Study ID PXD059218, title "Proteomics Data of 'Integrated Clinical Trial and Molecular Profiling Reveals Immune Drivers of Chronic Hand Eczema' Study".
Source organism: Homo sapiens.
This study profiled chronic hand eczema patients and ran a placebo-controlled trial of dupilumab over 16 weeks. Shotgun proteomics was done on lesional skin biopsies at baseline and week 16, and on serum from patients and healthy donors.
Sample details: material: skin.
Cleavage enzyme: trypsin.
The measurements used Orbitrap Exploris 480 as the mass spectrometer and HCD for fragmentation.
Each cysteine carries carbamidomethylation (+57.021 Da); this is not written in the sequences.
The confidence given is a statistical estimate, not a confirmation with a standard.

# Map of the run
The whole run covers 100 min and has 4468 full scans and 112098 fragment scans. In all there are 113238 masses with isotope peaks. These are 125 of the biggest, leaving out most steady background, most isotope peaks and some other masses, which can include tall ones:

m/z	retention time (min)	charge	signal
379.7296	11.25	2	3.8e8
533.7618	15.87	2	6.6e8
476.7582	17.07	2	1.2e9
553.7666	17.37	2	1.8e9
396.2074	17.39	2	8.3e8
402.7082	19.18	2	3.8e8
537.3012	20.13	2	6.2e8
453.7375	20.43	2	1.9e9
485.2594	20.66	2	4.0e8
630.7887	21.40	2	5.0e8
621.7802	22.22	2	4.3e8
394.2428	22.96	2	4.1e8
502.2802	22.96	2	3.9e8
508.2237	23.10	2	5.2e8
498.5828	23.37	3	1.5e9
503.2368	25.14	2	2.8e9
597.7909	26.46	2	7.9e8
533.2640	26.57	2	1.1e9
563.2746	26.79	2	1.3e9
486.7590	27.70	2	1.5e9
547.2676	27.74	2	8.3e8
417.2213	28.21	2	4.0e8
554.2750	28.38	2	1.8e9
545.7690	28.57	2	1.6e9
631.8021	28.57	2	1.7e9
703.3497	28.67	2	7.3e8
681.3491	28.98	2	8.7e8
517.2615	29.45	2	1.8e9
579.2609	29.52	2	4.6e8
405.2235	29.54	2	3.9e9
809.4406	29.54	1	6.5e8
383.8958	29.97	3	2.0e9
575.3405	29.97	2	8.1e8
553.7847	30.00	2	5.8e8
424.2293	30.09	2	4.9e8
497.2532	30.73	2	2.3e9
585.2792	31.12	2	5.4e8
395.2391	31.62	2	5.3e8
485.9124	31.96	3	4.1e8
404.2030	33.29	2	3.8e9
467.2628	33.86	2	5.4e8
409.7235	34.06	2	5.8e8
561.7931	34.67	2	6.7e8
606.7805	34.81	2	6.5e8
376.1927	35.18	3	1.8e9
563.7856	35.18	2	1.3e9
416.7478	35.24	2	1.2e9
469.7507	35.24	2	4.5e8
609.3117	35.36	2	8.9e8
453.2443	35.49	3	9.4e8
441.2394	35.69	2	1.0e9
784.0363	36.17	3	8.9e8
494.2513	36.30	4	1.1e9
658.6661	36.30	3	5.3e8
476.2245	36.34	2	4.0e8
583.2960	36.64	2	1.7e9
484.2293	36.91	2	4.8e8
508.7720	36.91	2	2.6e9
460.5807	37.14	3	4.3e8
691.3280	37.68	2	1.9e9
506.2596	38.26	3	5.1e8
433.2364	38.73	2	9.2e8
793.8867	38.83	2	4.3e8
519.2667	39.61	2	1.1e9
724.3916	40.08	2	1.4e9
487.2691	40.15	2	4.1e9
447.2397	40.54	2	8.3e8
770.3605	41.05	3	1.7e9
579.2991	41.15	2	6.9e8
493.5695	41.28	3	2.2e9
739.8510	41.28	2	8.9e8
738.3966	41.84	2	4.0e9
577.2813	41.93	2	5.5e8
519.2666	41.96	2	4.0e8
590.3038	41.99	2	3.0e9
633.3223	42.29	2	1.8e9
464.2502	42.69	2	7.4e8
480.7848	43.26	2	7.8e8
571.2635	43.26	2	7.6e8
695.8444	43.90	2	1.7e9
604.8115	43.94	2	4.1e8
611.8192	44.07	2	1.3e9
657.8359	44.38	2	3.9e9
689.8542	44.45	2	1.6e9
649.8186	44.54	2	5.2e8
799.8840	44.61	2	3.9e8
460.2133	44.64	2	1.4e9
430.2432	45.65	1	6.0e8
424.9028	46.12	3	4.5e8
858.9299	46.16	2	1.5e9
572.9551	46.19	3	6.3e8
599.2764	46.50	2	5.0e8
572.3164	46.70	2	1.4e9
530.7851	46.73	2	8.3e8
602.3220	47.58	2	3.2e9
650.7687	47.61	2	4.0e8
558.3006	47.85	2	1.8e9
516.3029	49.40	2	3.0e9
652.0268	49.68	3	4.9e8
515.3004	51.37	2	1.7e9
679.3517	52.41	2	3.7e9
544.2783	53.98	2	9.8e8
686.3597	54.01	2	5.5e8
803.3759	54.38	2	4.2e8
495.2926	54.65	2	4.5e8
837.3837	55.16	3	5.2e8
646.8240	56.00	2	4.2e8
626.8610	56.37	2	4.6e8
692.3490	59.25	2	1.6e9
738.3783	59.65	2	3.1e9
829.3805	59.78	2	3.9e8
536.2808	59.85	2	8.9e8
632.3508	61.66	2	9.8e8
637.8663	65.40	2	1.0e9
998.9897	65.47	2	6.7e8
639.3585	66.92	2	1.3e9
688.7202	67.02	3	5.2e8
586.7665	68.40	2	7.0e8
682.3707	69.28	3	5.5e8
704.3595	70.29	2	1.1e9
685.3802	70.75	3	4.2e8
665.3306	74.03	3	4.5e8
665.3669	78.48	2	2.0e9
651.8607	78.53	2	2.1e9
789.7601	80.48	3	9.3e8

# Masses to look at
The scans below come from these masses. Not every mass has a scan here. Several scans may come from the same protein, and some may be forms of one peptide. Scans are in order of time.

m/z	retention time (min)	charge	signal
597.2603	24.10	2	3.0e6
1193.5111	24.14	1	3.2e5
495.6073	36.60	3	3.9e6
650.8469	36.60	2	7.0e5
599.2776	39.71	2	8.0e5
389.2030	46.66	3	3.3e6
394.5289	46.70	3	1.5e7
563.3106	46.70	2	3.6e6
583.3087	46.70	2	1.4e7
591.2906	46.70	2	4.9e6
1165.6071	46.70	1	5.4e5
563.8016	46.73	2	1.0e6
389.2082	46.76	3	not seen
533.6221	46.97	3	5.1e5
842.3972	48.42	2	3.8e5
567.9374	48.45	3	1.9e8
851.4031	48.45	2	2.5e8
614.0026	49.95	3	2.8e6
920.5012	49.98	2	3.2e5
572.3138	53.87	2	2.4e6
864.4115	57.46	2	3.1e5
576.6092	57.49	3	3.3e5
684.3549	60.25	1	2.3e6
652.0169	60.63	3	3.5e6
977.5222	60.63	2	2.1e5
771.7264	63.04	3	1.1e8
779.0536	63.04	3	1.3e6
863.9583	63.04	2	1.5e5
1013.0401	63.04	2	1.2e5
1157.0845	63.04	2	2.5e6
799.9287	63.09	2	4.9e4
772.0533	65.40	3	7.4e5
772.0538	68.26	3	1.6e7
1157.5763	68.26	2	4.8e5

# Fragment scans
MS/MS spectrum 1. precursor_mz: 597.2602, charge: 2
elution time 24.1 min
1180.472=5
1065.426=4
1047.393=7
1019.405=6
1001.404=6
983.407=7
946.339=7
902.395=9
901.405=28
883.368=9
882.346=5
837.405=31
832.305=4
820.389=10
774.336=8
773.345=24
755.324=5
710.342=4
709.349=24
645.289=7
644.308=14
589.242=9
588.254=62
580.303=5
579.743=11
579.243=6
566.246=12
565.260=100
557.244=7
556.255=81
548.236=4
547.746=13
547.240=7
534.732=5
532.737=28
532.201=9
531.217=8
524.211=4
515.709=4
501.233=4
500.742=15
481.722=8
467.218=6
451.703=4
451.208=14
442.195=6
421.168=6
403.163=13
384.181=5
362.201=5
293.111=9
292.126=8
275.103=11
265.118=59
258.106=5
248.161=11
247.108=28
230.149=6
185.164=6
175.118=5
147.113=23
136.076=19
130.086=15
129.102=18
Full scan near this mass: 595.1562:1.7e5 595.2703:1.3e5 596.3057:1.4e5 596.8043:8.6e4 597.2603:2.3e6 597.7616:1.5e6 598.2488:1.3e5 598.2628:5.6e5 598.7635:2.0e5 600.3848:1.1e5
Identified fragments: y1 +K (147.113) | y2 +T (248.161) | y3 +N (362.201) | y6 +E[+21.9819]LM[+15.9949] (773.345) | y7 +Q (901.405) | y7²⁺ (451.208) | y8²⁺ +Y (532.737) | b2 +EY (293.111) | b3 +Q (421.168) | b6 +E[+21.9819]LM[+15.9949] (832.305) | b8 +NT (1047.393) | y1-H2O (129.102) | y1-NH3 (130.086) | y2-H2O (230.149) | y6-CH4SO (709.349) | y6-H2O (755.324) | y7-CH4SO (837.405) | y7-H2O²⁺ (442.195) | b2-H2O (275.103) | b3-H2O (403.163) | b8-CH4SO (983.407) | a2 (265.118) | a8 (1019.405) | precursor-CH4SO²⁺ (565.260) | precursor-H2O²⁺ (588.254) | imm Y (136.076)
Call: EYQELM[+15.9949]NTK, carrying a sodium ion in place of a proton (+21.982 Da) at an undetermined site [90%]
Source protein: Keratin, type II cytoskeletal 5 (KRT5, P13647) (or a close relative)

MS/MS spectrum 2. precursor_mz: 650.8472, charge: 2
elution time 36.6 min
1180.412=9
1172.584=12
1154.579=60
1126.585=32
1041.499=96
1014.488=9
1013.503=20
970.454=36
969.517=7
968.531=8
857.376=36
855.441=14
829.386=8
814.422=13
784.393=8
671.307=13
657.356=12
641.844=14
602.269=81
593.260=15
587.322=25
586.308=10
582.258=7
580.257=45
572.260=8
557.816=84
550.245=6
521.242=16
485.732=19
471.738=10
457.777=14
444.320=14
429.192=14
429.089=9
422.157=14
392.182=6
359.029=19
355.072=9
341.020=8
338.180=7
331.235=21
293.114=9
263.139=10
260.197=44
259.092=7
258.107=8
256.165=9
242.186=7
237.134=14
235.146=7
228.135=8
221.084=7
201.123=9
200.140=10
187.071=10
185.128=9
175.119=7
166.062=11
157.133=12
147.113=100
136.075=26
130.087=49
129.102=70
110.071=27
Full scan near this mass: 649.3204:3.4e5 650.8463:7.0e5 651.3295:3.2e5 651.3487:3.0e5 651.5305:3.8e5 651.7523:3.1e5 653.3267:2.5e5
Identified fragments: y1 +K (147.113) | y2 +I (260.197) | y3 +A (331.235) | y4 +L (444.320) | y8²⁺ (457.777) | y10²⁺ +AE (557.816) | b2 +AD (187.071) | b3 +A (258.107) | b6 +EQR (671.307) | b8 +GE (857.376) | b8²⁺ (429.192) | b9 +L (970.454) | b9²⁺ (485.732) | b10 +A (1041.499) | b10²⁺ (521.242) | b11 +I (1154.579) | y1-H2O (129.102) | y1-NH3 (130.087) | y2-H2O (242.186) | a10 (1013.503) | a11 (1126.585) | precursor-H2O²⁺ (641.844) | LA-CO internal (157.133) | LA internal (185.128)
Call: ADAEQRGELAIK [50%]; or ADAEQRGELALK [50%]
Source protein: Keratin, type II cytoskeletal 5 (KRT5, P13647) (or a close relative)

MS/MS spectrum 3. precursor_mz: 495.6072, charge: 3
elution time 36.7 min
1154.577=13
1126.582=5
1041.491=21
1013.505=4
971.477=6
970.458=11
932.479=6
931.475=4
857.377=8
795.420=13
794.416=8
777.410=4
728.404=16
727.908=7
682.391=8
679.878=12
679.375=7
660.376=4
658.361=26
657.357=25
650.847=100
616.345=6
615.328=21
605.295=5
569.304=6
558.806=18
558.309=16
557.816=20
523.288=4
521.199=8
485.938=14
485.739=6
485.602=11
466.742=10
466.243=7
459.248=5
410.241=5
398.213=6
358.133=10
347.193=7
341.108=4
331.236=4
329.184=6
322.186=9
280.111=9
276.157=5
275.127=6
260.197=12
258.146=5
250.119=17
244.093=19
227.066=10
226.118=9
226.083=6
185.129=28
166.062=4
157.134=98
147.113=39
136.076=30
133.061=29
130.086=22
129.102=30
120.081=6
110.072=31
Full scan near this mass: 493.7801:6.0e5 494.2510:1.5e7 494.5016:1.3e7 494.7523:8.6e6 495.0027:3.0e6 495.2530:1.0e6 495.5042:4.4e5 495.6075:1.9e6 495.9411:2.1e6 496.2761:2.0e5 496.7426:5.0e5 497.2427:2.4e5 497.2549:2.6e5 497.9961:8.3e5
Identified fragments: y1 +K (147.113) | y2 +I (260.197) | y3 +A (331.236) | y10²⁺ (557.816) | y11²⁺ +D (615.328) | y12²⁺ +A (650.847) | b2 +AI (185.129) | b10 (1041.491) | b11 +L (1154.577) | y1-H2O (129.102) | y1-NH3 (130.086) | a2 (157.134) | a10 (1013.505) | a11 (1126.582)
Call: AIADAEQRGELAIK [50%]; or AIADAEQRGELALK [50%]
Source protein: Keratin, type II cytoskeletal 5 (KRT5, P13647) (or a close relative)

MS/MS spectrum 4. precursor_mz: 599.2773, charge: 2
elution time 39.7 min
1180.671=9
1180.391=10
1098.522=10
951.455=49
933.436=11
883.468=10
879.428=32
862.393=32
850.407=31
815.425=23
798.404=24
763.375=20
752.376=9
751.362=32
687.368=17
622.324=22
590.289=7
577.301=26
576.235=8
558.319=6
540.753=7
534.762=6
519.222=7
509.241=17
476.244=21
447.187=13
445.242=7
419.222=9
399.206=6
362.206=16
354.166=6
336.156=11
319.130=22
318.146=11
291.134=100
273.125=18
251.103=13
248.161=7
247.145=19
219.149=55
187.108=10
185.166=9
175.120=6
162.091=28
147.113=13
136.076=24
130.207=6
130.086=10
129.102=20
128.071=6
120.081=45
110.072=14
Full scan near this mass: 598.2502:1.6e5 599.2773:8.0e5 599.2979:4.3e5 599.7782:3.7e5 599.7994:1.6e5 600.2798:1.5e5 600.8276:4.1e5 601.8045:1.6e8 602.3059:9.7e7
Relative to scan 1, the neutral mass is about 4.03 Da heavier. Shared peaks include scan 1's y1, y2 and y3.
Identified fragments: y1 +K (147.113) | y2 +T (248.161) | y3 +N (362.206) | y4 +M[+15.9949] (509.241) | y5 +L (622.324) | y6 +E (751.362) | y7 +Q (879.428) | b2 +[+26.0157]-EY (319.130) | b3 +Q (447.187) | b4 +E (576.235) | y1-H2O (129.102) | y1-NH3 (130.086) | y4-CH4SO (445.242) | y6-CH4SO (687.368) | y7-CH4SO (815.425) | y7-NH3 (862.393) | a1 (128.071) | a2 (291.134) | imm Y (136.076)
Call: [+26.0157]-EYQELM[+15.9949]NTK [90%]
Source protein: Keratin, type II cytoskeletal 5 (KRT5, P13647) (or a close relative)

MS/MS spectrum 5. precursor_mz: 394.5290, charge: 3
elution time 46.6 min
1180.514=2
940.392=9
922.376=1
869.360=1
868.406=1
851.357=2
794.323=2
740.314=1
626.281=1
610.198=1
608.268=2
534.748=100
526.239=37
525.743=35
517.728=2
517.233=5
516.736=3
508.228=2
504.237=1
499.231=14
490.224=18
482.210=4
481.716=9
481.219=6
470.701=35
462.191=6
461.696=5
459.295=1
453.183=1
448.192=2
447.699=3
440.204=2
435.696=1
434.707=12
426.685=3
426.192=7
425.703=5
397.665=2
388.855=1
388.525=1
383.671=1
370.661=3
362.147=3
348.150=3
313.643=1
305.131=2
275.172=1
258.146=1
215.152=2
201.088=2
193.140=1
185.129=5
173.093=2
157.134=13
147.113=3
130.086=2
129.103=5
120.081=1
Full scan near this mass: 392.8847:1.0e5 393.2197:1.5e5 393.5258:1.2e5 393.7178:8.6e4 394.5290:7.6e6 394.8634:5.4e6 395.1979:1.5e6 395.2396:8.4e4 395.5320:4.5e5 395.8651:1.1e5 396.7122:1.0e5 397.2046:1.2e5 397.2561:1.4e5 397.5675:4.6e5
Identified fragments: y1 +K (147.113) | y2 +Q (275.172) | y4 +AL (459.295) | y5 +E[+37.9469] (626.281) | y5²⁺ (313.643) | y7 +LE (868.406) | y7²⁺ (434.707) | y8²⁺ +E (499.231) | y9²⁺ +A (534.748) | b2 +LA (185.129) | b7 (794.323) | y1-H2O (129.103) | y1-NH3 (130.086) | y2-NH3 (258.146) | y5-H2O (608.268) | y5-NH3²⁺ (305.131) | y7-H2O²⁺ (425.703) | y7-NH3²⁺ (426.192) | y8-H2O²⁺ (490.224) | y9-H2O²⁺ (525.743) | y9-NH3²⁺ (526.239) | a2 (157.134) | precursor-H2O³⁺ (388.525) | precursor-NH3³⁺ (388.855) | AE-CO internal (173.093) | AE internal (201.088)
Call: LAELEEALQK and a calcium ion in place of two protons (+37.947 Da), position not fixed by the fragments [90%]
Source protein: Keratin, type II cytoskeletal 5 (KRT5, P13647) (or a close relative)

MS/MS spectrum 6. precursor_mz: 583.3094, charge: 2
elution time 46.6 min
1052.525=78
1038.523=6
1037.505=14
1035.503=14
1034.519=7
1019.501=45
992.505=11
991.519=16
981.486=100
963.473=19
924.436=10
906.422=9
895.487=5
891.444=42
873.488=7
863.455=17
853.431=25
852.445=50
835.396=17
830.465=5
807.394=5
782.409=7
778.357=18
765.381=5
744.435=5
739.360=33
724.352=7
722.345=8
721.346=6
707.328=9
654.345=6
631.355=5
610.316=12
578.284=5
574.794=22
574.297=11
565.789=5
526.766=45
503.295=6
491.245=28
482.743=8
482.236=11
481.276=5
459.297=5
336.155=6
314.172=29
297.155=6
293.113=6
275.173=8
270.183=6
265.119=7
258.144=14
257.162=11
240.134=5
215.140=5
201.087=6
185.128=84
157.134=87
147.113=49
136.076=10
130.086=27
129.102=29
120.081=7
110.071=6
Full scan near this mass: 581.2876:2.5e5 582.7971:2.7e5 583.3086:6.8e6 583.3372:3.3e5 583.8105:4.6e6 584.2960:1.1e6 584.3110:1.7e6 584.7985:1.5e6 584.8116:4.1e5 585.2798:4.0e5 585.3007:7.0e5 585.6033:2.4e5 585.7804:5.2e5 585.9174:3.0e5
Compared with scan 5, this peptide measures about 15.96 Da lighter. The peaks in common include scan 5's b2, y1, y2 and y4. Moved by the same mass, divided by the ion's charge: scan 5's b7 to 778.357, y5 to 610.316, y7 to 852.445, y8²⁺ to 491.245, y9²⁺ to 526.766.
Identified fragments: y1 +K (147.113) | y2 +Q (275.173) | y4 +AL (459.297) | y5 +E[+21.9819] (610.316) | y6 +E (739.360) | y7 +L (852.445) | y8 +E (981.486) | y8²⁺ (491.245) | y9 +A (1052.525) | y9²⁺ (526.766) | b2 +LA (185.128) | b3 +E (314.172) | b6 +LEE[+21.9819] (707.328) | b7 +A (778.357) | b8 +L (891.444) | b9 +Q (1019.501) | y1-H2O (129.102) | y1-NH3 (130.086) | y2-H2O (257.162) | y2-NH3 (258.144) | y6-H2O (721.346) | y8-H2O (963.473) | y9-H2O (1034.519) | y9-NH3 (1035.503) | a2 (157.134) | precursor-H2O²⁺ (574.297) | precursor-NH3²⁺ (574.794) | AE internal (201.087) | E[+21.9819]AL internal (336.155)
Call: LAELEEALQK with a sodium ion in place of a proton (+21.982 Da) (unlocalised) [90%]
Source protein: Keratin, type II cytoskeletal 5 (KRT5, P13647) (or a close relative)

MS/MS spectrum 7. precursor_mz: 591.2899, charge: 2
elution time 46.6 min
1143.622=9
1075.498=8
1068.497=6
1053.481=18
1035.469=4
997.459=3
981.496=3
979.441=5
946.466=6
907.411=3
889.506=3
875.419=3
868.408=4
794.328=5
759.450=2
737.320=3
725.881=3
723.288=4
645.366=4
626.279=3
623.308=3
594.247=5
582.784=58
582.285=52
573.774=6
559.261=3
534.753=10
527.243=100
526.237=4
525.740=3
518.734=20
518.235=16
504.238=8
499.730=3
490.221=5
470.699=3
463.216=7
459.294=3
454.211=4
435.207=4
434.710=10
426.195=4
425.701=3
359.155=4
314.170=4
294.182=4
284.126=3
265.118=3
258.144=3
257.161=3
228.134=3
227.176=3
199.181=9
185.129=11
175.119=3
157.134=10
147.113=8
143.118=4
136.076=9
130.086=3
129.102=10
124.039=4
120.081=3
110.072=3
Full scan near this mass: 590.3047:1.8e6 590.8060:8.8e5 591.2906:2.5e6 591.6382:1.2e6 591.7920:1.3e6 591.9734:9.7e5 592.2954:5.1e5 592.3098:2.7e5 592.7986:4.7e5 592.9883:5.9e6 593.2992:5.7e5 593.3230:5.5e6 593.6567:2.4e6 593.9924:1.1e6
The same neutral mass as scan 5, in a different charge state and at about the same time. Shared peaks include that scan's b2, b7, y1, y4, y5, y7, y7²⁺ and y9²⁺.
Identified fragments: y1 +K (147.113) | y4 +ALQ (459.294) | y5 +E[+37.9469] (626.279) | y7 +LE (868.408) | y7²⁺ (434.710) | y8 +E (997.459) | y9 +A (1068.497) | y9²⁺ (534.753) | b2 +LA (185.129) | b3 +E (314.170) | b6 +LEE[+37.9469] (723.288) | b7 +A (794.328) | b8 +L (907.411) | b9 +Q (1035.469) | y1-H2O (129.102) | y1-NH3 (130.086) | y2-H2O (257.161) | y2-NH3 (258.144) | y6-H2O (737.320) | y7-H2O²⁺ (425.701) | y7-NH3²⁺ (426.195) | y8-H2O (979.441) | y8-H2O²⁺ (490.221) | y9-H2O²⁺ (525.740) | y9-NH3²⁺ (526.237) | a2 (157.134) | precursor-H2O²⁺ (582.285) | precursor-NH3²⁺ (582.784)
Call: LAELEEALQK plus a calcium ion in place of two protons (+37.947 Da), site not determined [90%]
Source protein: Keratin, type II cytoskeletal 5 (KRT5, P13647) (or a close relative)

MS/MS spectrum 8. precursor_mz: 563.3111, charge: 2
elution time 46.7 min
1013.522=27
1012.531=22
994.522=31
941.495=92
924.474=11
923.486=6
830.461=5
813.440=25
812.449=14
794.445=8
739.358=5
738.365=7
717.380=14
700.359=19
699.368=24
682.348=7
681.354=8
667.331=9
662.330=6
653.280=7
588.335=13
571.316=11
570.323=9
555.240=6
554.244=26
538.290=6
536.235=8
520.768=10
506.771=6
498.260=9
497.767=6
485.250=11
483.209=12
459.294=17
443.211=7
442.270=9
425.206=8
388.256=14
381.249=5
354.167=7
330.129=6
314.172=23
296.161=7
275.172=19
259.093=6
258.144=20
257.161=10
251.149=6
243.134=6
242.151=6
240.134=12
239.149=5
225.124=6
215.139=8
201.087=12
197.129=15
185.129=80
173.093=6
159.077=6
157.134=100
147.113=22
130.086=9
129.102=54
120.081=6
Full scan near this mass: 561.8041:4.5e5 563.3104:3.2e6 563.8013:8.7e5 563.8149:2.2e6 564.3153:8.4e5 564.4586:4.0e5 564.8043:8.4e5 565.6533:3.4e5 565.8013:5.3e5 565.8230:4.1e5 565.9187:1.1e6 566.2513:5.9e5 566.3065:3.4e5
Relative to scan 6, the neutral mass is about 40.00 Da lighter. Recurring here: scan 6's b2, b3, y1, y2 and y4. Moved by the same mass: that scan's b6 to 667.331, b7 to 738.365, y6 to 699.368, y7 to 812.449, y8 to 941.495.
Identified fragments: y1 +K (147.113) | y2 +Q (275.172) | y3 +L (388.256) | y4 +A (459.294) | y5 +E (588.335) | y6 +E[-18.0106] (699.368) | y7 +L (812.449) | y8 +E (941.495) | y9 +A (1012.531) | y9²⁺ (506.771) | b2 +LA (185.129) | b3 +E (314.172) | b5 +LE[-18.0106] (538.290) | b6 +E (667.331) | b7 +A (738.365) | y1-H2O (129.102) | y1-NH3 (130.086) | y2-H2O (257.161) | y2-NH3 (258.144) | y4-NH3 (442.270) | y5-H2O (570.323) | y6-H2O (681.354) | y6-NH3 (682.348) | y7-H2O (794.445) | y8-H2O (923.486) | y8-NH3 (924.474) | y9-H2O (994.522) | y9-H2O²⁺ (497.767) | y9-NH3²⁺ (498.260) | b3-H2O (296.161) | a2 (157.134) | AE-CO internal (173.093) | LE[-18.0106]-CO internal (197.129) | AE internal (201.087) | EL-CO internal (215.139) | LE[-18.0106] internal (225.124) | LQ internal (242.151) | EL internal (243.134) | ELE[-18.0106] internal (354.167) | AELE[-18.0106] internal (425.206) | ELE[-18.0106]E internal (483.209)
Call: LAELE[-18.0106]EALQK [80%]; or LAELEE[-18.0106]ALQK [5%]
Source protein: Keratin, type II cytoskeletal 5 (KRT5, P13647) (or a close relative)

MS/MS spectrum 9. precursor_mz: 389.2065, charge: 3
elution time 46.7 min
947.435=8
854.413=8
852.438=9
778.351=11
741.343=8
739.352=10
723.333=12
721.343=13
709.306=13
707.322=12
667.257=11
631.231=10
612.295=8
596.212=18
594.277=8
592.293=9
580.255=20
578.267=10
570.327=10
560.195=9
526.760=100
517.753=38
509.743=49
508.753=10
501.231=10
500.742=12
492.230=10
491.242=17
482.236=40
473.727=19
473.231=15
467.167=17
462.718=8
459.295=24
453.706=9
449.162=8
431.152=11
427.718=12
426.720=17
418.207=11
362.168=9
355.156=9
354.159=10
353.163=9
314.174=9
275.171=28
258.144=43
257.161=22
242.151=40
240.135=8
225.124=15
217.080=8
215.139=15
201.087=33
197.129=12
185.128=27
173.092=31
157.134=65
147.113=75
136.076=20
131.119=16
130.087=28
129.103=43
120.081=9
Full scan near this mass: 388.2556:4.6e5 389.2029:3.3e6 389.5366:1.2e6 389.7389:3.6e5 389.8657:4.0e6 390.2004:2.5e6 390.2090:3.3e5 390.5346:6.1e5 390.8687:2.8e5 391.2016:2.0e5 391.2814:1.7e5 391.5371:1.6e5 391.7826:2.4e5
Same neutral mass as scan 6, at another charge and at about the same time. A modification may sit on another residue here, which would move the fragments between the two sites. Recurring here: that scan's b7, y1, y2, y4, y6, y7, y8²⁺ and y9²⁺.
Identified fragments: y1 +K (147.113) | y2 +Q (275.171) | y4 +AL (459.295) | y6 +E[+21.9819]E (739.352) | y7 +L (852.438) | y7²⁺ (426.720) | y8²⁺ +E (491.242) | y9²⁺ +A (526.760) | b2 +LA (185.128) | b3 +E (314.174) | b6 +LE[+21.9819]E (707.322) | b7 +A (778.351) | y1-H2O (129.103) | y1-NH3 (130.087) | y2-H2O (257.161) | y2-NH3 (258.144) | y5-H2O (570.327) | y6-H2O (721.343) | y7-NH3²⁺ (418.207) | y8-H2O²⁺ (482.236) | y9-H2O²⁺ (517.753) | a2 (157.134) | AE-CO internal (173.092) | AE internal (201.087) | LQ internal (242.151)
Call: LAELEEALQK with a sodium ion in place of a proton (+21.982 Da) (unlocalised) [90%]
Source protein: Keratin, type II cytoskeletal 5 (KRT5, P13647) (or a close relative)

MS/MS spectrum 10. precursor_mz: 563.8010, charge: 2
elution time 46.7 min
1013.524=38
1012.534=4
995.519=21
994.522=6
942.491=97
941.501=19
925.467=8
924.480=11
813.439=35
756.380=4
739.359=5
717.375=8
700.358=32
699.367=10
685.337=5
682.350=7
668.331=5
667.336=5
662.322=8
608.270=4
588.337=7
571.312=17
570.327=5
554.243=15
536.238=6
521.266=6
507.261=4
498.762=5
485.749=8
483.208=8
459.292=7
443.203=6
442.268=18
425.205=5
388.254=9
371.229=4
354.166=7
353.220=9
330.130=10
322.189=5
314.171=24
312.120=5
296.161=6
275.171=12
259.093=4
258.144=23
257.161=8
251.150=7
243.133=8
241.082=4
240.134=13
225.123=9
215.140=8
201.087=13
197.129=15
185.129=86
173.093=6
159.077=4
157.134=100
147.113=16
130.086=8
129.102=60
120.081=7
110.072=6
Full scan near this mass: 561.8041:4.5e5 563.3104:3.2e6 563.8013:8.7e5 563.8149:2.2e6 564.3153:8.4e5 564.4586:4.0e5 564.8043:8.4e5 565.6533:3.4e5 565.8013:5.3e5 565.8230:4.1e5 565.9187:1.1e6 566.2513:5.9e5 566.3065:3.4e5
Identified fragments: no ion series assigned
Call: not identified

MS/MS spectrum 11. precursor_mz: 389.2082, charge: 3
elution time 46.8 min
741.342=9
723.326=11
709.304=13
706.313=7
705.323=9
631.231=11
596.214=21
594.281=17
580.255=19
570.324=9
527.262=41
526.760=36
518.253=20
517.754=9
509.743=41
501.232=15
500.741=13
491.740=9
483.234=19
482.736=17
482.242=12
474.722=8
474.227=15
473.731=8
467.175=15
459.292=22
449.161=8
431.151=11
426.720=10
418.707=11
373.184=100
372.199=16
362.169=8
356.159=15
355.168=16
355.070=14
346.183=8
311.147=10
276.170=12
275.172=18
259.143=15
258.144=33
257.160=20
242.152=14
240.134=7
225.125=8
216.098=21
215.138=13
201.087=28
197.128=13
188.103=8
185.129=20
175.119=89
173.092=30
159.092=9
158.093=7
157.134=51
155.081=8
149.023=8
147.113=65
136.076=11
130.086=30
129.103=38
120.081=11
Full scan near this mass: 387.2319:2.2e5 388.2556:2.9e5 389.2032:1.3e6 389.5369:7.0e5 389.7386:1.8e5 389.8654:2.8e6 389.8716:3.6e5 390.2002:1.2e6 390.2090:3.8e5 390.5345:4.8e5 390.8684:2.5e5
Same neutral mass as scan 6, in a different charge state and at about the same time. A modification may sit on another residue here, which would move the fragments between the two sites. The peaks in common include that scan's b2, y1, y2, y4 and y9²⁺.
Identified fragments: y1 +K (147.113) | y2 +Q (275.172) | y4 +AL (459.292) | y9²⁺ (526.760) | b2 +LA (185.129) | y1-H2O (129.103) | y1-NH3 (130.086) | y2-H2O (257.160) | y2-NH3 (258.144) | y5-H2O (570.324) | y8-H2O²⁺ (482.242) | y8-NH3²⁺ (482.736) | y9-NH3²⁺ (518.253) | a2 (157.134) | y8-NH3²⁺ isotope (483.234) | y9²⁺ isotope (527.262)
Call: LAELEEALQK plus a sodium ion in place of a proton (+21.982 Da), site not determined [90%]
Source protein: Keratin, type II cytoskeletal 5 (KRT5, P13647) (or a close relative)

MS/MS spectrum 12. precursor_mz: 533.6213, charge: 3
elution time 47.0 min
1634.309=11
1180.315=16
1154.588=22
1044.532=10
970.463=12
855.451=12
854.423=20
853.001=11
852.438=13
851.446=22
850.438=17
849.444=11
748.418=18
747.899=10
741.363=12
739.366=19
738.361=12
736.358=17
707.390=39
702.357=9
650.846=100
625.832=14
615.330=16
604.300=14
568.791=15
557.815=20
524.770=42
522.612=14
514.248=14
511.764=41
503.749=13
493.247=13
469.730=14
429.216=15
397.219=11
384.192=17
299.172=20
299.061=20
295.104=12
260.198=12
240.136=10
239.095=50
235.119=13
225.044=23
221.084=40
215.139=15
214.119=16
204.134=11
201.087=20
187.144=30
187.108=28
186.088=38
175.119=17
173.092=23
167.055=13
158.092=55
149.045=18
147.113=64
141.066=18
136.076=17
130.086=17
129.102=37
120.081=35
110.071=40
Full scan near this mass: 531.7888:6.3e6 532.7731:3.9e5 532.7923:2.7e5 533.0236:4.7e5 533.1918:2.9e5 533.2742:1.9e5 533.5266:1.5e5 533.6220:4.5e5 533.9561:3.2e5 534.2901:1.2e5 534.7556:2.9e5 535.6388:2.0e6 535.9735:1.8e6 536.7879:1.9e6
Identified fragments: y1 +K (147.113) | y2 +L (260.198) | y10²⁺ (557.815) | y11²⁺ +D (615.330) | y12²⁺ +A (650.846) | y13²⁺ +I (707.390) | b2 +NA (186.088) | b3 +I (299.172) | y1-H2O (129.102) | y1-NH3 (130.086) | a2 (158.092)
Call: NAIADAEQRGELALK [90%]
Source protein: Keratin, type II cytoskeletal 5 (KRT5, P13647) (or a close relative)

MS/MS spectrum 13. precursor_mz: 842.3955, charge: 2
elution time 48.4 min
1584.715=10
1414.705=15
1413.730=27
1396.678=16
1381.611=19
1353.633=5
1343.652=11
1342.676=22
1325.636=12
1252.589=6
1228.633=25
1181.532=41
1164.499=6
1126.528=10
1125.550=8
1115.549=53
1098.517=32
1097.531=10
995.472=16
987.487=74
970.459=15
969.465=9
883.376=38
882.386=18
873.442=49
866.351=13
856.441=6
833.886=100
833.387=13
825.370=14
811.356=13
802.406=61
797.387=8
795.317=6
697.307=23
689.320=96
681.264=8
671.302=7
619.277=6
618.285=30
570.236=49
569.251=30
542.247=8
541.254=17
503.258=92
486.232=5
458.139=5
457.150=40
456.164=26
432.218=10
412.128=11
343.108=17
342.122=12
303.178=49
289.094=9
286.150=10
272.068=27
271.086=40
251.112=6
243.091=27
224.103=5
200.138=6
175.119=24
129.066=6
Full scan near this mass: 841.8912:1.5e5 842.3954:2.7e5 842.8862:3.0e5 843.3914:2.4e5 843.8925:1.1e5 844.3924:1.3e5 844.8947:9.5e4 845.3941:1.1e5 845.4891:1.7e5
Identified fragments: no ion series assigned
Call: none found

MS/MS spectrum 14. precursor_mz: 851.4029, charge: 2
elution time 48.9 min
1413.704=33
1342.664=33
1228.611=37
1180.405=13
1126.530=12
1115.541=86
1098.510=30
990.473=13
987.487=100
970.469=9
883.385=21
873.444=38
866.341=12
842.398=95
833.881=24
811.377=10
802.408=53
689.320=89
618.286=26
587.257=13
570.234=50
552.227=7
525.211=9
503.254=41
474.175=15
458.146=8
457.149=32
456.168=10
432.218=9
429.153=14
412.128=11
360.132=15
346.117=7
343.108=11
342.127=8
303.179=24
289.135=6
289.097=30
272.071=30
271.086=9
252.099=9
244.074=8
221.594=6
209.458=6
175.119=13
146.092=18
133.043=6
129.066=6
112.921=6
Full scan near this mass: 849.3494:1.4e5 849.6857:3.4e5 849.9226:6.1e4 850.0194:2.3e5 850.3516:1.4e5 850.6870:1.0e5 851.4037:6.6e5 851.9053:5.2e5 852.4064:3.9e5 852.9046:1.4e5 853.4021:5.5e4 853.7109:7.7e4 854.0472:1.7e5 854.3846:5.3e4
Identified fragments: y1 +R (175.119) | y2 +Q (303.179) | y3 +E (432.218) | y4 +A (503.254) | y5 +D (618.286) | y6 +A (689.320) | y7 +I (802.408) | y8 +A (873.444) | y9 +N (987.487) | y10 +Q (1115.541) | y11 +L (1228.611) | y12 +N (1342.664) | y13 +A (1413.704) | b2 +QC (289.097) | b3 +A (360.132) | b4 +N (474.175) | b5 +L (587.257) | y9-NH3 (970.469) | y10-NH3 (1098.510) | b2-H2O (271.086) | b2-NH3 (272.071) | b3-H2O (342.127) | b3-NH3 (343.108) | b4-H2O (456.168) | b4-NH3 (457.149) | b5-NH3 (570.234) | b8-NH3 (883.385) | precursor-H2O²⁺ (842.398) | CAN internal (346.117) | imm C(cam) (133.043)
Call: QCANLQNAIADAEQR [99%]
Source protein: Keratin, type II cytoskeletal 5 (KRT5, P13647) (or a close relative)

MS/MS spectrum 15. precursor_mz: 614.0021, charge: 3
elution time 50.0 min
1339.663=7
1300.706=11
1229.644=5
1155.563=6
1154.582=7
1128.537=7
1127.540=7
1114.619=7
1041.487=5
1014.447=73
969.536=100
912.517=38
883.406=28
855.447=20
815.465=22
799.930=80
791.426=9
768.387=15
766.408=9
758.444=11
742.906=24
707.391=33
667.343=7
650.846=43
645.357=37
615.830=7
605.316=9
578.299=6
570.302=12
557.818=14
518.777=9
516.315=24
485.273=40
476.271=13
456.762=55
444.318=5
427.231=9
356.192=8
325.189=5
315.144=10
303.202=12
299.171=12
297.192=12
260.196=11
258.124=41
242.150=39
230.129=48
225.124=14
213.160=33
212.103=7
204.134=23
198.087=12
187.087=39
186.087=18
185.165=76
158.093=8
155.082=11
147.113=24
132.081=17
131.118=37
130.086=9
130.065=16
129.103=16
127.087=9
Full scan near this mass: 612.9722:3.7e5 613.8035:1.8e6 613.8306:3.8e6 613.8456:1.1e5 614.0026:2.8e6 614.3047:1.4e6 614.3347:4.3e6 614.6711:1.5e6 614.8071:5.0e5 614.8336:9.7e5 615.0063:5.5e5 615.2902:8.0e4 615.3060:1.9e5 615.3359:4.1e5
Relative to scan 12, this peptide measures about 241.14 Da heavier. Shared peaks include scan 12's y1, y2, y10²⁺, y12²⁺ and y13²⁺. Shifted by that mass: scan 12's b2 to 427.231 (b4 here).
Identified fragments: y1 +K (147.113) | y2 +L (260.196) | y4 +LA (444.318) | y10 (1114.619) | y10²⁺ (557.818) | y11 +D (1229.644) | y12²⁺ +A (650.846) | y13²⁺ +I (707.391) | y14²⁺ +A (742.906) | y15²⁺ +N (799.930) | b2 +LQ (242.150) | b3 +N (356.192) | b4 +A (427.231) | y1-H2O (129.103) | y1-NH3 (130.086) | y16-NH3²⁺ (855.447) | b2-NH3 (225.124) | NAI internal (299.171)
Call: LQNAIADAEQRGELALK [99%]
Source protein: Keratin, type II cytoskeletal 5 (KRT5, P13647) (or a close relative)

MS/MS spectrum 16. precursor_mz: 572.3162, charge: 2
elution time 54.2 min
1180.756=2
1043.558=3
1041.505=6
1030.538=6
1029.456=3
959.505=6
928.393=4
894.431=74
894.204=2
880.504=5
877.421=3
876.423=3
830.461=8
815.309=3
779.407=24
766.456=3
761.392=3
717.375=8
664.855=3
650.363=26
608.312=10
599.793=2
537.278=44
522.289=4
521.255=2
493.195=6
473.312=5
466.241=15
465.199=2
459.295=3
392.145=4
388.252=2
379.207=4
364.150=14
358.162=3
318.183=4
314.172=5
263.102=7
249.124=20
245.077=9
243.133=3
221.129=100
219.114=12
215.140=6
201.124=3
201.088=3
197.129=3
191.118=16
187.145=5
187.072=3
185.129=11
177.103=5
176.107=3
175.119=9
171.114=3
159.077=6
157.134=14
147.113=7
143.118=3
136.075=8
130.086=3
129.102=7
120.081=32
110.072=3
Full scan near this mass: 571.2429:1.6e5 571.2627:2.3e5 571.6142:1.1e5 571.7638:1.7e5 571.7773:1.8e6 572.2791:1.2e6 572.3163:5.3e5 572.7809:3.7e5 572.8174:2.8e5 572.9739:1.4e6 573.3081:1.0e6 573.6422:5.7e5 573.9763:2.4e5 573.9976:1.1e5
Relative to scan 9, this peptide measures about 21.98 Da lighter. Shared peaks include that scan's b2, b3, y1 and y4. Shifted by that mass: scan 9's y6 to 717.375, y7 to 830.461.
Identified fragments: y1 +K (147.113) | y3 +LQ (388.252) | y4 +A (459.295) | y6 +EE (717.375) | y7 +L (830.461) | y8 +E (959.505) | y9 +A (1030.538) | b2 +LA (185.129) | b3 +E (314.172) | y1-H2O (129.102) | y1-NH3 (130.086) | a2 (157.134)
Call: LAELEEALQK [90%]
Source protein: Keratin, type II cytoskeletal 5 (KRT5, P13647) (or a close relative)
Likely co-fragmented peptide: TFDEIASGFR (2+), giving y1 (175.119) | b2 (249.124) | b3 (364.150) | y3 (379.207) | y4 (466.241) | b4 (493.195) | y5 (537.278) | y6 (650.363) | y7 (779.407) | y8 (894.431) | y9 (1041.505)

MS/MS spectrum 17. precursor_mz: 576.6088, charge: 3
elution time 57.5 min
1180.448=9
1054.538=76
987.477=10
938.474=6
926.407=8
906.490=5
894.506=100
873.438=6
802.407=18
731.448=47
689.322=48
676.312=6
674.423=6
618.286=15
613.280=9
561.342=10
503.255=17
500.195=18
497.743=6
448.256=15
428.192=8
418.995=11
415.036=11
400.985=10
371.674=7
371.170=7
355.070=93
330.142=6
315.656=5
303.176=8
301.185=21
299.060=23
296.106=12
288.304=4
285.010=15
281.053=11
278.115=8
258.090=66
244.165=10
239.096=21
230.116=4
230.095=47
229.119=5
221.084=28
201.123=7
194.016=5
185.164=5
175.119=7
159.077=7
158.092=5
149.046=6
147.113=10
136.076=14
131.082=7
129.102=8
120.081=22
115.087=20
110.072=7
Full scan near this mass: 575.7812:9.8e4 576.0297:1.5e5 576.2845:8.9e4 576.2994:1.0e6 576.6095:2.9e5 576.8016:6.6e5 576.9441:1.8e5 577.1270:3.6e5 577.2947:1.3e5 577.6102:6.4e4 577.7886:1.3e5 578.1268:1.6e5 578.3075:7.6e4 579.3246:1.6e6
Against scan 14, the neutral mass is about 26.01 Da heavier. Shared peaks include scan 14's y1, y2, y4, y5, y6, y7, y8 and y9. Shifted by that mass: scan 14's b4 to 500.195, b5 to 613.280.
Identified fragments: y1 +R (175.119) | y2 +Q (303.176) | y4 +AE (503.255) | y5 +D (618.286) | y6 +A (689.322) | y7 +I (802.407) | y8 +A (873.438) | y9 +N (987.477) | b4 (500.195) | b5 +L (613.280) | b8 +QNA (926.407) | y1-NH3 (158.092)
Call: [+26.0157]-QCANLQNAIADAEQR [85%]
Source protein: Keratin, type II cytoskeletal 5 (KRT5, P13647) (or a close relative)

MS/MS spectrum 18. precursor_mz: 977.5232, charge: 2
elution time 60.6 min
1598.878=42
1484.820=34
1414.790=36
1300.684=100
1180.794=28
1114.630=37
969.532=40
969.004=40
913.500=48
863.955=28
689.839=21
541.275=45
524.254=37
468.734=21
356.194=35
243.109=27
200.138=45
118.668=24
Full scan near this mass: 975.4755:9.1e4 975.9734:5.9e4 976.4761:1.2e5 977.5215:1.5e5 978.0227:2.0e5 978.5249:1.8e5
Compared with scan 15, this peptide measures about 114.05 Da heavier. Recurring here: that scan's y10. Shifted by that mass: that scan's b2 to 356.194 (b3 here), b4 to 541.275 (b5 here).
Identified fragments: y10 (1114.630) | y12 +AD (1300.684) | y14 +AI (1484.820) | y15 +N (1598.878) | y16²⁺ +Q (863.955) | b3 +NLQ (356.194) | b5 +NA (541.275) | b5-NH3 (524.254) | a2 (200.138) | precursor-NH3²⁺ (969.004) | QN internal (243.109)
Call: NLQNAIADAEQRGELALK [90%]
Source protein: Keratin, type II cytoskeletal 5 (KRT5, P13647) (or a close relative)

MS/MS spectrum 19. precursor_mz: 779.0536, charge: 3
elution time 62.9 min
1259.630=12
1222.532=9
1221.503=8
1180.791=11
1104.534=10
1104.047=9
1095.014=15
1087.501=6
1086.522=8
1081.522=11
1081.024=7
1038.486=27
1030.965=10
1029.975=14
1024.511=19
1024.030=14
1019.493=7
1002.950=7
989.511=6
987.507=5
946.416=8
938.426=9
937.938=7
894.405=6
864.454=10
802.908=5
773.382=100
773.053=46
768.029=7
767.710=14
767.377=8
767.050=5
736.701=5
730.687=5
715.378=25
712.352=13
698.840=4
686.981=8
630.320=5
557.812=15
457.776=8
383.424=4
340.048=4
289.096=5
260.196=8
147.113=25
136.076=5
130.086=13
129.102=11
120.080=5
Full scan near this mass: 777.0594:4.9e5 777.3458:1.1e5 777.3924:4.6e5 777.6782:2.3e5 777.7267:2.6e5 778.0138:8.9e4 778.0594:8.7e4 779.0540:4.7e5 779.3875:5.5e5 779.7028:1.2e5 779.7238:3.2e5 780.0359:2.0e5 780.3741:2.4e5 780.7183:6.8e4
Identified fragments: y1 +K (147.113) | y2 +L (260.196) | y8²⁺ (457.776) | y10²⁺ +AE (557.812) | y19²⁺ (1024.030) | y20²⁺ +C (1104.047) | b2 +QC (289.096) | b17²⁺ (946.416) | b18²⁺ +L (1002.950) | b19²⁺ +A (1038.486) | b20²⁺ +L (1095.014) | y1-H2O (129.102) | y1-NH3 (130.086) | b19-NH3²⁺ (1029.975) | b20-NH3²⁺ (1086.522) | precursor-H2O³⁺ (773.053) | precursor-NH3³⁺ (773.382)
Call: QCANLQNAIADAEQRGELALK, carrying a sodium ion in place of a proton (+21.982 Da) at an undetermined site [40%]
Source protein: Keratin, type II cytoskeletal 5 (KRT5, P13647) (or a close relative), if the peptide is right

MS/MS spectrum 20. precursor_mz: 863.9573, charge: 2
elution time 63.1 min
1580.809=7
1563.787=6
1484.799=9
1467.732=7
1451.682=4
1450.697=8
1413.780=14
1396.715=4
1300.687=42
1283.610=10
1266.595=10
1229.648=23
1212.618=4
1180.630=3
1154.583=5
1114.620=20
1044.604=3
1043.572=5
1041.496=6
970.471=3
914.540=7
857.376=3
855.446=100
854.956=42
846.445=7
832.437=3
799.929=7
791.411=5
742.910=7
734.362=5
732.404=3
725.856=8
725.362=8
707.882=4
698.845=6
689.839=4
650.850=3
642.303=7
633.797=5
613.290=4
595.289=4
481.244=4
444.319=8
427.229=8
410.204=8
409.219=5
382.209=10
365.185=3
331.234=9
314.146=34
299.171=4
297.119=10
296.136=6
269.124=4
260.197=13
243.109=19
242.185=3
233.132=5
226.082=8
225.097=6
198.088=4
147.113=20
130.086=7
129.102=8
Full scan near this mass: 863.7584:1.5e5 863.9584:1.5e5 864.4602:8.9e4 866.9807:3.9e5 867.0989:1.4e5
Compared with scan 15, this peptide measures about 113.08 Da lighter. Shared peaks include that scan's y1, y2, y4, y10, y11, y12²⁺, y14²⁺ and y15²⁺. Shifted by that mass: that scan's b3 to 243.109 (b2 here), b4 to 314.146 (b3 here).
Identified fragments: y1 +K (147.113) | y2 +L (260.197) | y3 +A (331.234) | y4 +L (444.319) | y8 (914.540) | y9 +E (1043.572) | y10 +A (1114.620) | y11 +D (1229.648) | y12 +A (1300.687) | y12²⁺ (650.850) | y13 +I (1413.780) | y14 +A (1484.799) | y14²⁺ (742.910) | y15²⁺ +N (799.929) | b2 +QN (243.109) | b3 +A (314.146) | b4 +I (427.229) | b6 +AD (613.290) | b12 (1283.610) | b12²⁺ (642.303) | b13²⁺ +L (698.845) | b14 +A (1467.732) | b14²⁺ (734.362) | b15 +L (1580.809) | y1-H2O (129.102) | y1-NH3 (130.086) | y2-H2O (242.185) | y11-NH3 (1212.618) | y15-NH3²⁺ (791.411) | b2-H2O (225.097) | b2-NH3 (226.082) | b3-H2O (296.136) | b3-NH3 (297.119) | b4-H2O (409.219) | b4-NH3 (410.204) | b5-NH3 (481.244) | b6-H2O (595.289) | b12-NH3²⁺ (633.797) | b13-H2O²⁺ (689.839) | b14-NH3 (1450.697) | b14-H2O²⁺ (725.362) | b14-NH3²⁺ (725.856) | b15-NH3 (1563.787) | precursor-H2O²⁺ (854.956) | precursor-NH3²⁺ (855.446) | NAI internal (299.171)
Call: QNAIADAEQRGELALK [99%]
Source protein: Keratin, type II cytoskeletal 5 (KRT5, P13647) (or a close relative)

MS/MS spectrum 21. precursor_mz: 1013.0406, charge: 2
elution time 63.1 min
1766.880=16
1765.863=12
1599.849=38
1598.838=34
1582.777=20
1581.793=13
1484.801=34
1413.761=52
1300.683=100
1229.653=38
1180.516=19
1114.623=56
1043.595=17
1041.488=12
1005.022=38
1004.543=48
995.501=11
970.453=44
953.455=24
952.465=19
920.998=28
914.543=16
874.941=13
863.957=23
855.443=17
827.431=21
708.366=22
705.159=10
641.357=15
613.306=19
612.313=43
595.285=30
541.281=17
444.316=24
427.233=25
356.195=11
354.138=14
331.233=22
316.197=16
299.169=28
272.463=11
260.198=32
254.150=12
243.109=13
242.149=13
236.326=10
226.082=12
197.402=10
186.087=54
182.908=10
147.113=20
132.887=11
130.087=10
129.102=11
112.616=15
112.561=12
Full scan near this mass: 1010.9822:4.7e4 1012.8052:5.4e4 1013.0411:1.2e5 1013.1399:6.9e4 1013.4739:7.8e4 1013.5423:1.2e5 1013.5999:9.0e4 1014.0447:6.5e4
Relative to scan 18, this peptide measures about 71.03 Da heavier. Shared peaks include scan 18's y10, y12, y14 and y16²⁺. Shifted by that mass: scan 18's b3 to 427.233 (b4 here), b5 to 612.313 (b6 here).
Identified fragments: y1 +K (147.113) | y2 +L (260.198) | y3 +A (331.233) | y4 +L (444.316) | y8 (914.543) | y9 +E (1043.595) | y10 +A (1114.623) | y11 +D (1229.653) | y12 +A (1300.683) | y13 +I (1413.761) | y14 +A (1484.801) | y15 +N (1598.838) | y16²⁺ +Q (863.957) | b2 +AN (186.087) | b3 +L (299.169) | b4 +Q (427.233) | b5 +N (541.281) | b6 +A (612.313) | b15 (1581.793) | b17 +LA (1765.863) | y1-H2O (129.102) | y1-NH3 (130.087) | y16-NH3²⁺ (855.443) | b6-NH3 (595.285) | b7-NH3 (708.366) | b17-NH3²⁺ (874.941) | precursor-NH3²⁺ (1004.543) | LQ internal (242.149) | QN internal (243.109) | NLQ internal (356.195) | y15 isotope (1599.849) | b17 isotope (1766.880)
Call: ANLQNAIADAEQRGELALK [99%]
Source protein: Keratin, type II cytoskeletal 5 (KRT5, P13647) (or a close relative)

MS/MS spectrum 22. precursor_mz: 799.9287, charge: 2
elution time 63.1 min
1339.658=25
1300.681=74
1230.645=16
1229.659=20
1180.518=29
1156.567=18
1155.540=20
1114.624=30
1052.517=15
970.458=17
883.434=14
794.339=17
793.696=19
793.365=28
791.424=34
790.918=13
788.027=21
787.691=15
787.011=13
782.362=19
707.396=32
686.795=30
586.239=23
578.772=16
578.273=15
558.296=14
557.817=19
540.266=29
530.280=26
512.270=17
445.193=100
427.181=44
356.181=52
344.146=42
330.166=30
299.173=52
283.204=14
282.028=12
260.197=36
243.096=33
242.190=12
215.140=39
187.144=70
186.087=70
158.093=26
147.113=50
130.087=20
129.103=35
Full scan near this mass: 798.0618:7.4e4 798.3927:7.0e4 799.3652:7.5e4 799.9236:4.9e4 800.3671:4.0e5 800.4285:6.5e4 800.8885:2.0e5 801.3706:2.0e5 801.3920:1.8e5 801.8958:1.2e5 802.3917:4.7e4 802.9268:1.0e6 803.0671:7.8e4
The same neutral mass as scan 12, in a different charge state, but 16 min later. Recurring here: scan 12's b2, b3, y1, y2, y10²⁺ and y13²⁺.
Identified fragments: y1 +K (147.113) | y2 +L (260.197) | y10 (1114.624) | y10²⁺ (557.817) | y11 +D (1229.659) | y12 +A (1300.681) | y13²⁺ +I (707.396) | b2 +NA (186.087) | b3 +I (299.173) | b11 (1155.540) | b11²⁺ (578.273) | b13 +LA (1339.658) | y1-H2O (129.103) | y1-NH3 (130.087) | a2 (158.093) | precursor-H2O²⁺ (790.918) | precursor-NH3²⁺ (791.424) | b11²⁺ isotope (578.772)
Call: NAIADAEQRGELALK [99%]
Source protein: Keratin, type II cytoskeletal 5 (KRT5, P13647) (or a close relative)

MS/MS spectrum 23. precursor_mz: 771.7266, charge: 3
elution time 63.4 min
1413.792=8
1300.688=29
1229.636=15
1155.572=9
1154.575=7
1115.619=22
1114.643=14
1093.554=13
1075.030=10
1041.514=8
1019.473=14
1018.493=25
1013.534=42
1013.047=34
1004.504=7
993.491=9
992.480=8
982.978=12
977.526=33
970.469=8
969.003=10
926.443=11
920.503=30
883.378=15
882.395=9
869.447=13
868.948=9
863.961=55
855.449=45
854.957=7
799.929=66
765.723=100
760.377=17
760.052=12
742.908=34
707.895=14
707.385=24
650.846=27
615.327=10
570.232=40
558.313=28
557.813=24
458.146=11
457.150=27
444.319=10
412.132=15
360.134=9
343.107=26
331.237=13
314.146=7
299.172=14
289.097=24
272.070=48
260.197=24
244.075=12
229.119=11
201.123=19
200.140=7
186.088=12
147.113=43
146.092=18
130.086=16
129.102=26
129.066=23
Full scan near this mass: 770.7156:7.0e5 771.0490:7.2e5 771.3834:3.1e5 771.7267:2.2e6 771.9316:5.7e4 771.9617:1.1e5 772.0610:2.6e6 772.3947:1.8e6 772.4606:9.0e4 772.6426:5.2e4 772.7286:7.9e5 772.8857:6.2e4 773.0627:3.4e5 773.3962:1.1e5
Relative to scan 21, this peptide measures about 288.09 Da heavier. The two peak together, so the shorter may have broken off the longer in the ion source. The peaks in common include scan 21's y1, y2, y3, y4, y11, y12 and y16²⁺.
Identified fragments: y1 +K (147.113) | y2 +L (260.197) | y3 +A (331.237) | y4 +L (444.319) | y10²⁺ (557.813) | y11 +D (1229.636) | y11²⁺ (615.327) | y12 +A (1300.688) | y12²⁺ (650.846) | y13²⁺ +I (707.385) | y14²⁺ +A (742.908) | y15²⁺ +N (799.929) | y16²⁺ +Q (863.961) | y17²⁺ +L (920.503) | y18²⁺ +N (977.526) | y19²⁺ +A (1013.047) | b2 +QC (289.097) | b3 +A (360.134) | y1-H2O (129.102) | y1-NH3 (130.086) | y16-H2O²⁺ (854.957) | y16-NH3²⁺ (855.449) | y18-NH3²⁺ (969.003) | b2-NH3 (272.070) | b3-NH3 (343.107) | b4-NH3 (457.150) | b5-NH3 (570.232) | b8-H2O (882.395) | b8-NH3 (883.378) | b18-H2O²⁺ (982.978) | b19-H2O²⁺ (1018.493) | b20-H2O²⁺ (1075.030) | precursor-H2O³⁺ (765.723) | AN internal (186.088) | ANL internal (299.172) | QNA internal (314.146) | y10²⁺ isotope (558.313)
Call: QCANLQNAIADAEQRGELALK [99%]
Source protein: Keratin, type II cytoskeletal 5 (KRT5, P13647) (or a close relative)

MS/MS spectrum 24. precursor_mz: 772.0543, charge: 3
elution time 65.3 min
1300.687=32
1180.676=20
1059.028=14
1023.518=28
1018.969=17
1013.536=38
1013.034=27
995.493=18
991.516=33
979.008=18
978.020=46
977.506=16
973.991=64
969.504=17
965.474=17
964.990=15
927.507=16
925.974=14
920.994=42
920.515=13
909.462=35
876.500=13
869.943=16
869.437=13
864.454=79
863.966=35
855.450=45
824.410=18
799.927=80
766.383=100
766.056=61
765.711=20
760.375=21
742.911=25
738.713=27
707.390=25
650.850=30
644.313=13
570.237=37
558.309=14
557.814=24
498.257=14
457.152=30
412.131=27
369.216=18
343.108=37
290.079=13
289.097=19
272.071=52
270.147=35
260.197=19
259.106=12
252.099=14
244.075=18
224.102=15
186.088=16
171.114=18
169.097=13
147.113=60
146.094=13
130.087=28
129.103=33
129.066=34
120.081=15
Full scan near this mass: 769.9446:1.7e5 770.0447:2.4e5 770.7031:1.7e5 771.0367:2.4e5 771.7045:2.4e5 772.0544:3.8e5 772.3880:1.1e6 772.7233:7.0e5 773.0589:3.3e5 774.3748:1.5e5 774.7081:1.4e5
Relative to scan 23, the neutral mass is about 0.98 Da heavier. Recurring here: scan 23's y1, y2, y10²⁺, y12, y12²⁺, y13²⁺, y14²⁺ and y15²⁺. Shifted by that mass, divided by the ion's charge: that scan's y16²⁺ to 864.454, y17²⁺ to 920.994, y18²⁺ to 978.020, y19²⁺ to 1013.536.
Identified fragments: y1 +K (147.113) | y2 +L (260.197) | y10²⁺ (557.814) | y12 +AD (1300.687) | y12²⁺ (650.850) | y13²⁺ +I (707.390) | y14²⁺ +A (742.911) | y15²⁺ +N (799.927) | y16²⁺ +Q[+0.9840] (864.454) | y17²⁺ +L (920.994) | y18²⁺ +N (978.020) | y19²⁺ +A (1013.536) | b2 +QC (289.097) | y1-H2O (129.103) | y1-NH3 (130.087) | y16-H2O²⁺ (855.450) | y18-NH3²⁺ (969.504) | b2-NH3 (272.071) | b3-NH3 (343.108) | b4-NH3 (457.152) | b5-NH3 (570.237) | b19-H2O²⁺ (1018.969) | precursor-H2O³⁺ (766.056) | precursor-NH3³⁺ (766.383) | AN internal (186.088)
Call: QCANLQ[+0.9840]NAIADAEQRGELALK [75%]; or QCANLQN[+0.9840]AIADAEQRGELALK [10%]; or QCAN[+0.9840]LQNAIADAEQRGELALK [10%]
Source protein: Keratin, type II cytoskeletal 5 (KRT5, P13647) (or a close relative)

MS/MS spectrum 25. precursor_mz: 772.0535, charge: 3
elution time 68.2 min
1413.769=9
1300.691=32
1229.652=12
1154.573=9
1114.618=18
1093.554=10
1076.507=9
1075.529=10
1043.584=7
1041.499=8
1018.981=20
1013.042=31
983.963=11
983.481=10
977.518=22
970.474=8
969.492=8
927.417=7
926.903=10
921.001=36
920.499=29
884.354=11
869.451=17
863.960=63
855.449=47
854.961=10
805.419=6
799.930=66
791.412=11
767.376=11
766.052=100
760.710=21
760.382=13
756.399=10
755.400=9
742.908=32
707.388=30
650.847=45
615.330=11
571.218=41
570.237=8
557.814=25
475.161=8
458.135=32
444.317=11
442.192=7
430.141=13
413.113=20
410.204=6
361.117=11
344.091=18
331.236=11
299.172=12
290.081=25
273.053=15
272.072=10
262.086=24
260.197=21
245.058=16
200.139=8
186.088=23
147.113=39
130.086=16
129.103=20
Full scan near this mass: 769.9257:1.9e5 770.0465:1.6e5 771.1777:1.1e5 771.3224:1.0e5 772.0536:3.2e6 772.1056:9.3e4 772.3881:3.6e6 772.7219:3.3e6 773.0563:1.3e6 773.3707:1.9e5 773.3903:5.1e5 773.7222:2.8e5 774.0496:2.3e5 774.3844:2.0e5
Against scan 23, this peptide measures about 0.98 Da heavier. Shared peaks include scan 23's y12²⁺, y13²⁺, y14²⁺, y15²⁺, y16²⁺, y17²⁺, y18²⁺ and y19²⁺. Moved by the same mass: that scan's b2 to 290.081, b3 to 361.117.
Identified fragments: y1 +K (147.113) | y2 +L (260.197) | y3 +A (331.236) | y4 +L (444.317) | y9 (1043.584) | y10 +A (1114.618) | y10²⁺ (557.814) | y11 +D (1229.652) | y11²⁺ (615.330) | y12 +A (1300.691) | y12²⁺ (650.847) | y13 +I (1413.769) | y13²⁺ (707.388) | y14²⁺ +A (742.908) | y15²⁺ +N (799.930) | y16²⁺ +Q (863.960) | y17²⁺ +L (920.499) | y18²⁺ +N (977.518) | y19²⁺ +A (1013.042) | b2 +Q[+0.9840]C (290.081) | b3 +A (361.117) | b4 +N (475.161) | y1-H2O (129.103) | y1-NH3 (130.086) | y15-NH3²⁺ (791.412) | y16-H2O²⁺ (854.961) | y16-NH3²⁺ (855.449) | b2-H2O (272.072) | b2-NH3 (273.053) | b3-NH3 (344.091) | b4-NH3 (458.135) | b5-H2O (570.237) | b5-NH3 (571.218) | b8-NH3 (884.354) | b17-NH3²⁺ (927.417) | b19-H2O²⁺ (1018.981) | b20-H2O²⁺ (1075.529) | a2 (262.086) | precursor-H2O³⁺ (766.052) | AN internal (186.088) | ANL internal (299.172) | y17²⁺ isotope (921.001)
Call: Q[+0.9840]CANLQNAIADAEQRGELALK [99%]
Source protein: Keratin, type II cytoskeletal 5 (KRT5, P13647) (or a close relative)

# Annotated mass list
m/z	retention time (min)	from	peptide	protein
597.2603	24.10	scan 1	EYQELM[+15.9949]NTK, carrying a sodium ion in place of a proton (+21.982 Da) at an undetermined site	KRT5 (or a close relative)
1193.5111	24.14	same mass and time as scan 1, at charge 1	EYQELM[+15.9949]NTK with a sodium ion in place of a proton (+21.982 Da) (unlocalised)	KRT5 (or a close relative)
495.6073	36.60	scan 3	AIADAEQRGELAIK (I or L uncertain)	KRT5 (or a close relative)
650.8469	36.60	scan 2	ADAEQRGELAIK (I or L uncertain)	KRT5 (or a close relative)
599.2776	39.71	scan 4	[+26.0157]-EYQELM[+15.9949]NTK	KRT5 (or a close relative)
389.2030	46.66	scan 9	LAELEEALQK + a sodium ion in place of a proton (+21.982 Da) (site open)	KRT5 (or a close relative)
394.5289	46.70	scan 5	LAELEEALQK and a calcium ion in place of two protons (+37.947 Da), position not fixed by the fragments	KRT5 (or a close relative)
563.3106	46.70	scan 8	LAELE[-18.0106]EALQK (site uncertain)	KRT5 (or a close relative)
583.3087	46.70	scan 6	LAELEEALQK plus a sodium ion in place of a proton (+21.982 Da), site not determined	KRT5 (or a close relative)
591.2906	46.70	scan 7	LAELEEALQK with a calcium ion in place of two protons (+37.947 Da); the site is not settled	KRT5 (or a close relative)
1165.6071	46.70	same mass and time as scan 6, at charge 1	LAELEEALQK plus a sodium ion in place of a proton (+21.982 Da), site not determined	KRT5 (or a close relative)
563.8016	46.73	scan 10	unknown	-
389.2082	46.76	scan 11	LAELEEALQK with a sodium ion in place of a proton (+21.982 Da); the site is not settled	KRT5 (or a close relative)
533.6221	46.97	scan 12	NAIADAEQRGELALK	KRT5 (or a close relative)
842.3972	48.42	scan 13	unknown	-
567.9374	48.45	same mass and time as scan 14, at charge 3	QCANLQNAIADAEQR	KRT5 (or a close relative)
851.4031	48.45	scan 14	QCANLQNAIADAEQR	KRT5 (or a close relative)
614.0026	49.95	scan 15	LQNAIADAEQRGELALK	KRT5 (or a close relative)
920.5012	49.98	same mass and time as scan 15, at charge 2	LQNAIADAEQRGELALK	KRT5 (or a close relative)
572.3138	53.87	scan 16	LAELEEALQK	KRT5 (or a close relative)
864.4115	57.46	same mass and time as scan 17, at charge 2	[+26.0157]-QCANLQNAIADAEQR	KRT5 (or a close relative)
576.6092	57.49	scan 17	[+26.0157]-QCANLQNAIADAEQR	KRT5 (or a close relative)
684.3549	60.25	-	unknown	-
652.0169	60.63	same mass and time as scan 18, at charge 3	NLQNAIADAEQRGELALK	KRT5 (or a close relative)
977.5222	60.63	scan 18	NLQNAIADAEQRGELALK	KRT5 (or a close relative)
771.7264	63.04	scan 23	QCANLQNAIADAEQRGELALK	KRT5 (or a close relative)
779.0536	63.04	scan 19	QCANLQNAIADAEQRGELALK and a sodium ion in place of a proton (+21.982 Da), position not fixed by the fragments (only a guess)	KRT5 (or a close relative), if the peptide is right
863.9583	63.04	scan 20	QNAIADAEQRGELALK	KRT5 (or a close relative)
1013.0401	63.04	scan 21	ANLQNAIADAEQRGELALK	KRT5 (or a close relative)
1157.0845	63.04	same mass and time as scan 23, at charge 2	QCANLQNAIADAEQRGELALK	KRT5 (or a close relative)
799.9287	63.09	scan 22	NAIADAEQRGELALK	KRT5 (or a close relative)
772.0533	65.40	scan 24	QCANLQ[+0.9840]NAIADAEQRGELALK (site uncertain)	KRT5 (or a close relative)
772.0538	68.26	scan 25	Q[+0.9840]CANLQNAIADAEQRGELALK	KRT5 (or a close relative)
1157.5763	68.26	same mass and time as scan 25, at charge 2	Q[+0.9840]CANLQNAIADAEQRGELALK	KRT5 (or a close relative)

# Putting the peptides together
- Scans 1, 2, 3, 4, 5, 6, 7, 8, 9, 11, 12, 14, 15, 16, 17, 18, 20, 21, 22, 23, 24 and 25: 11 peptides of Keratin, type II cytoskeletal 5 (KRT5, P13647). These scans cover residues 406-426, 432-441 and 452-460 of its 590 residues. 2 of the peptides could also come from a close relative. Scan 19 may belong here too.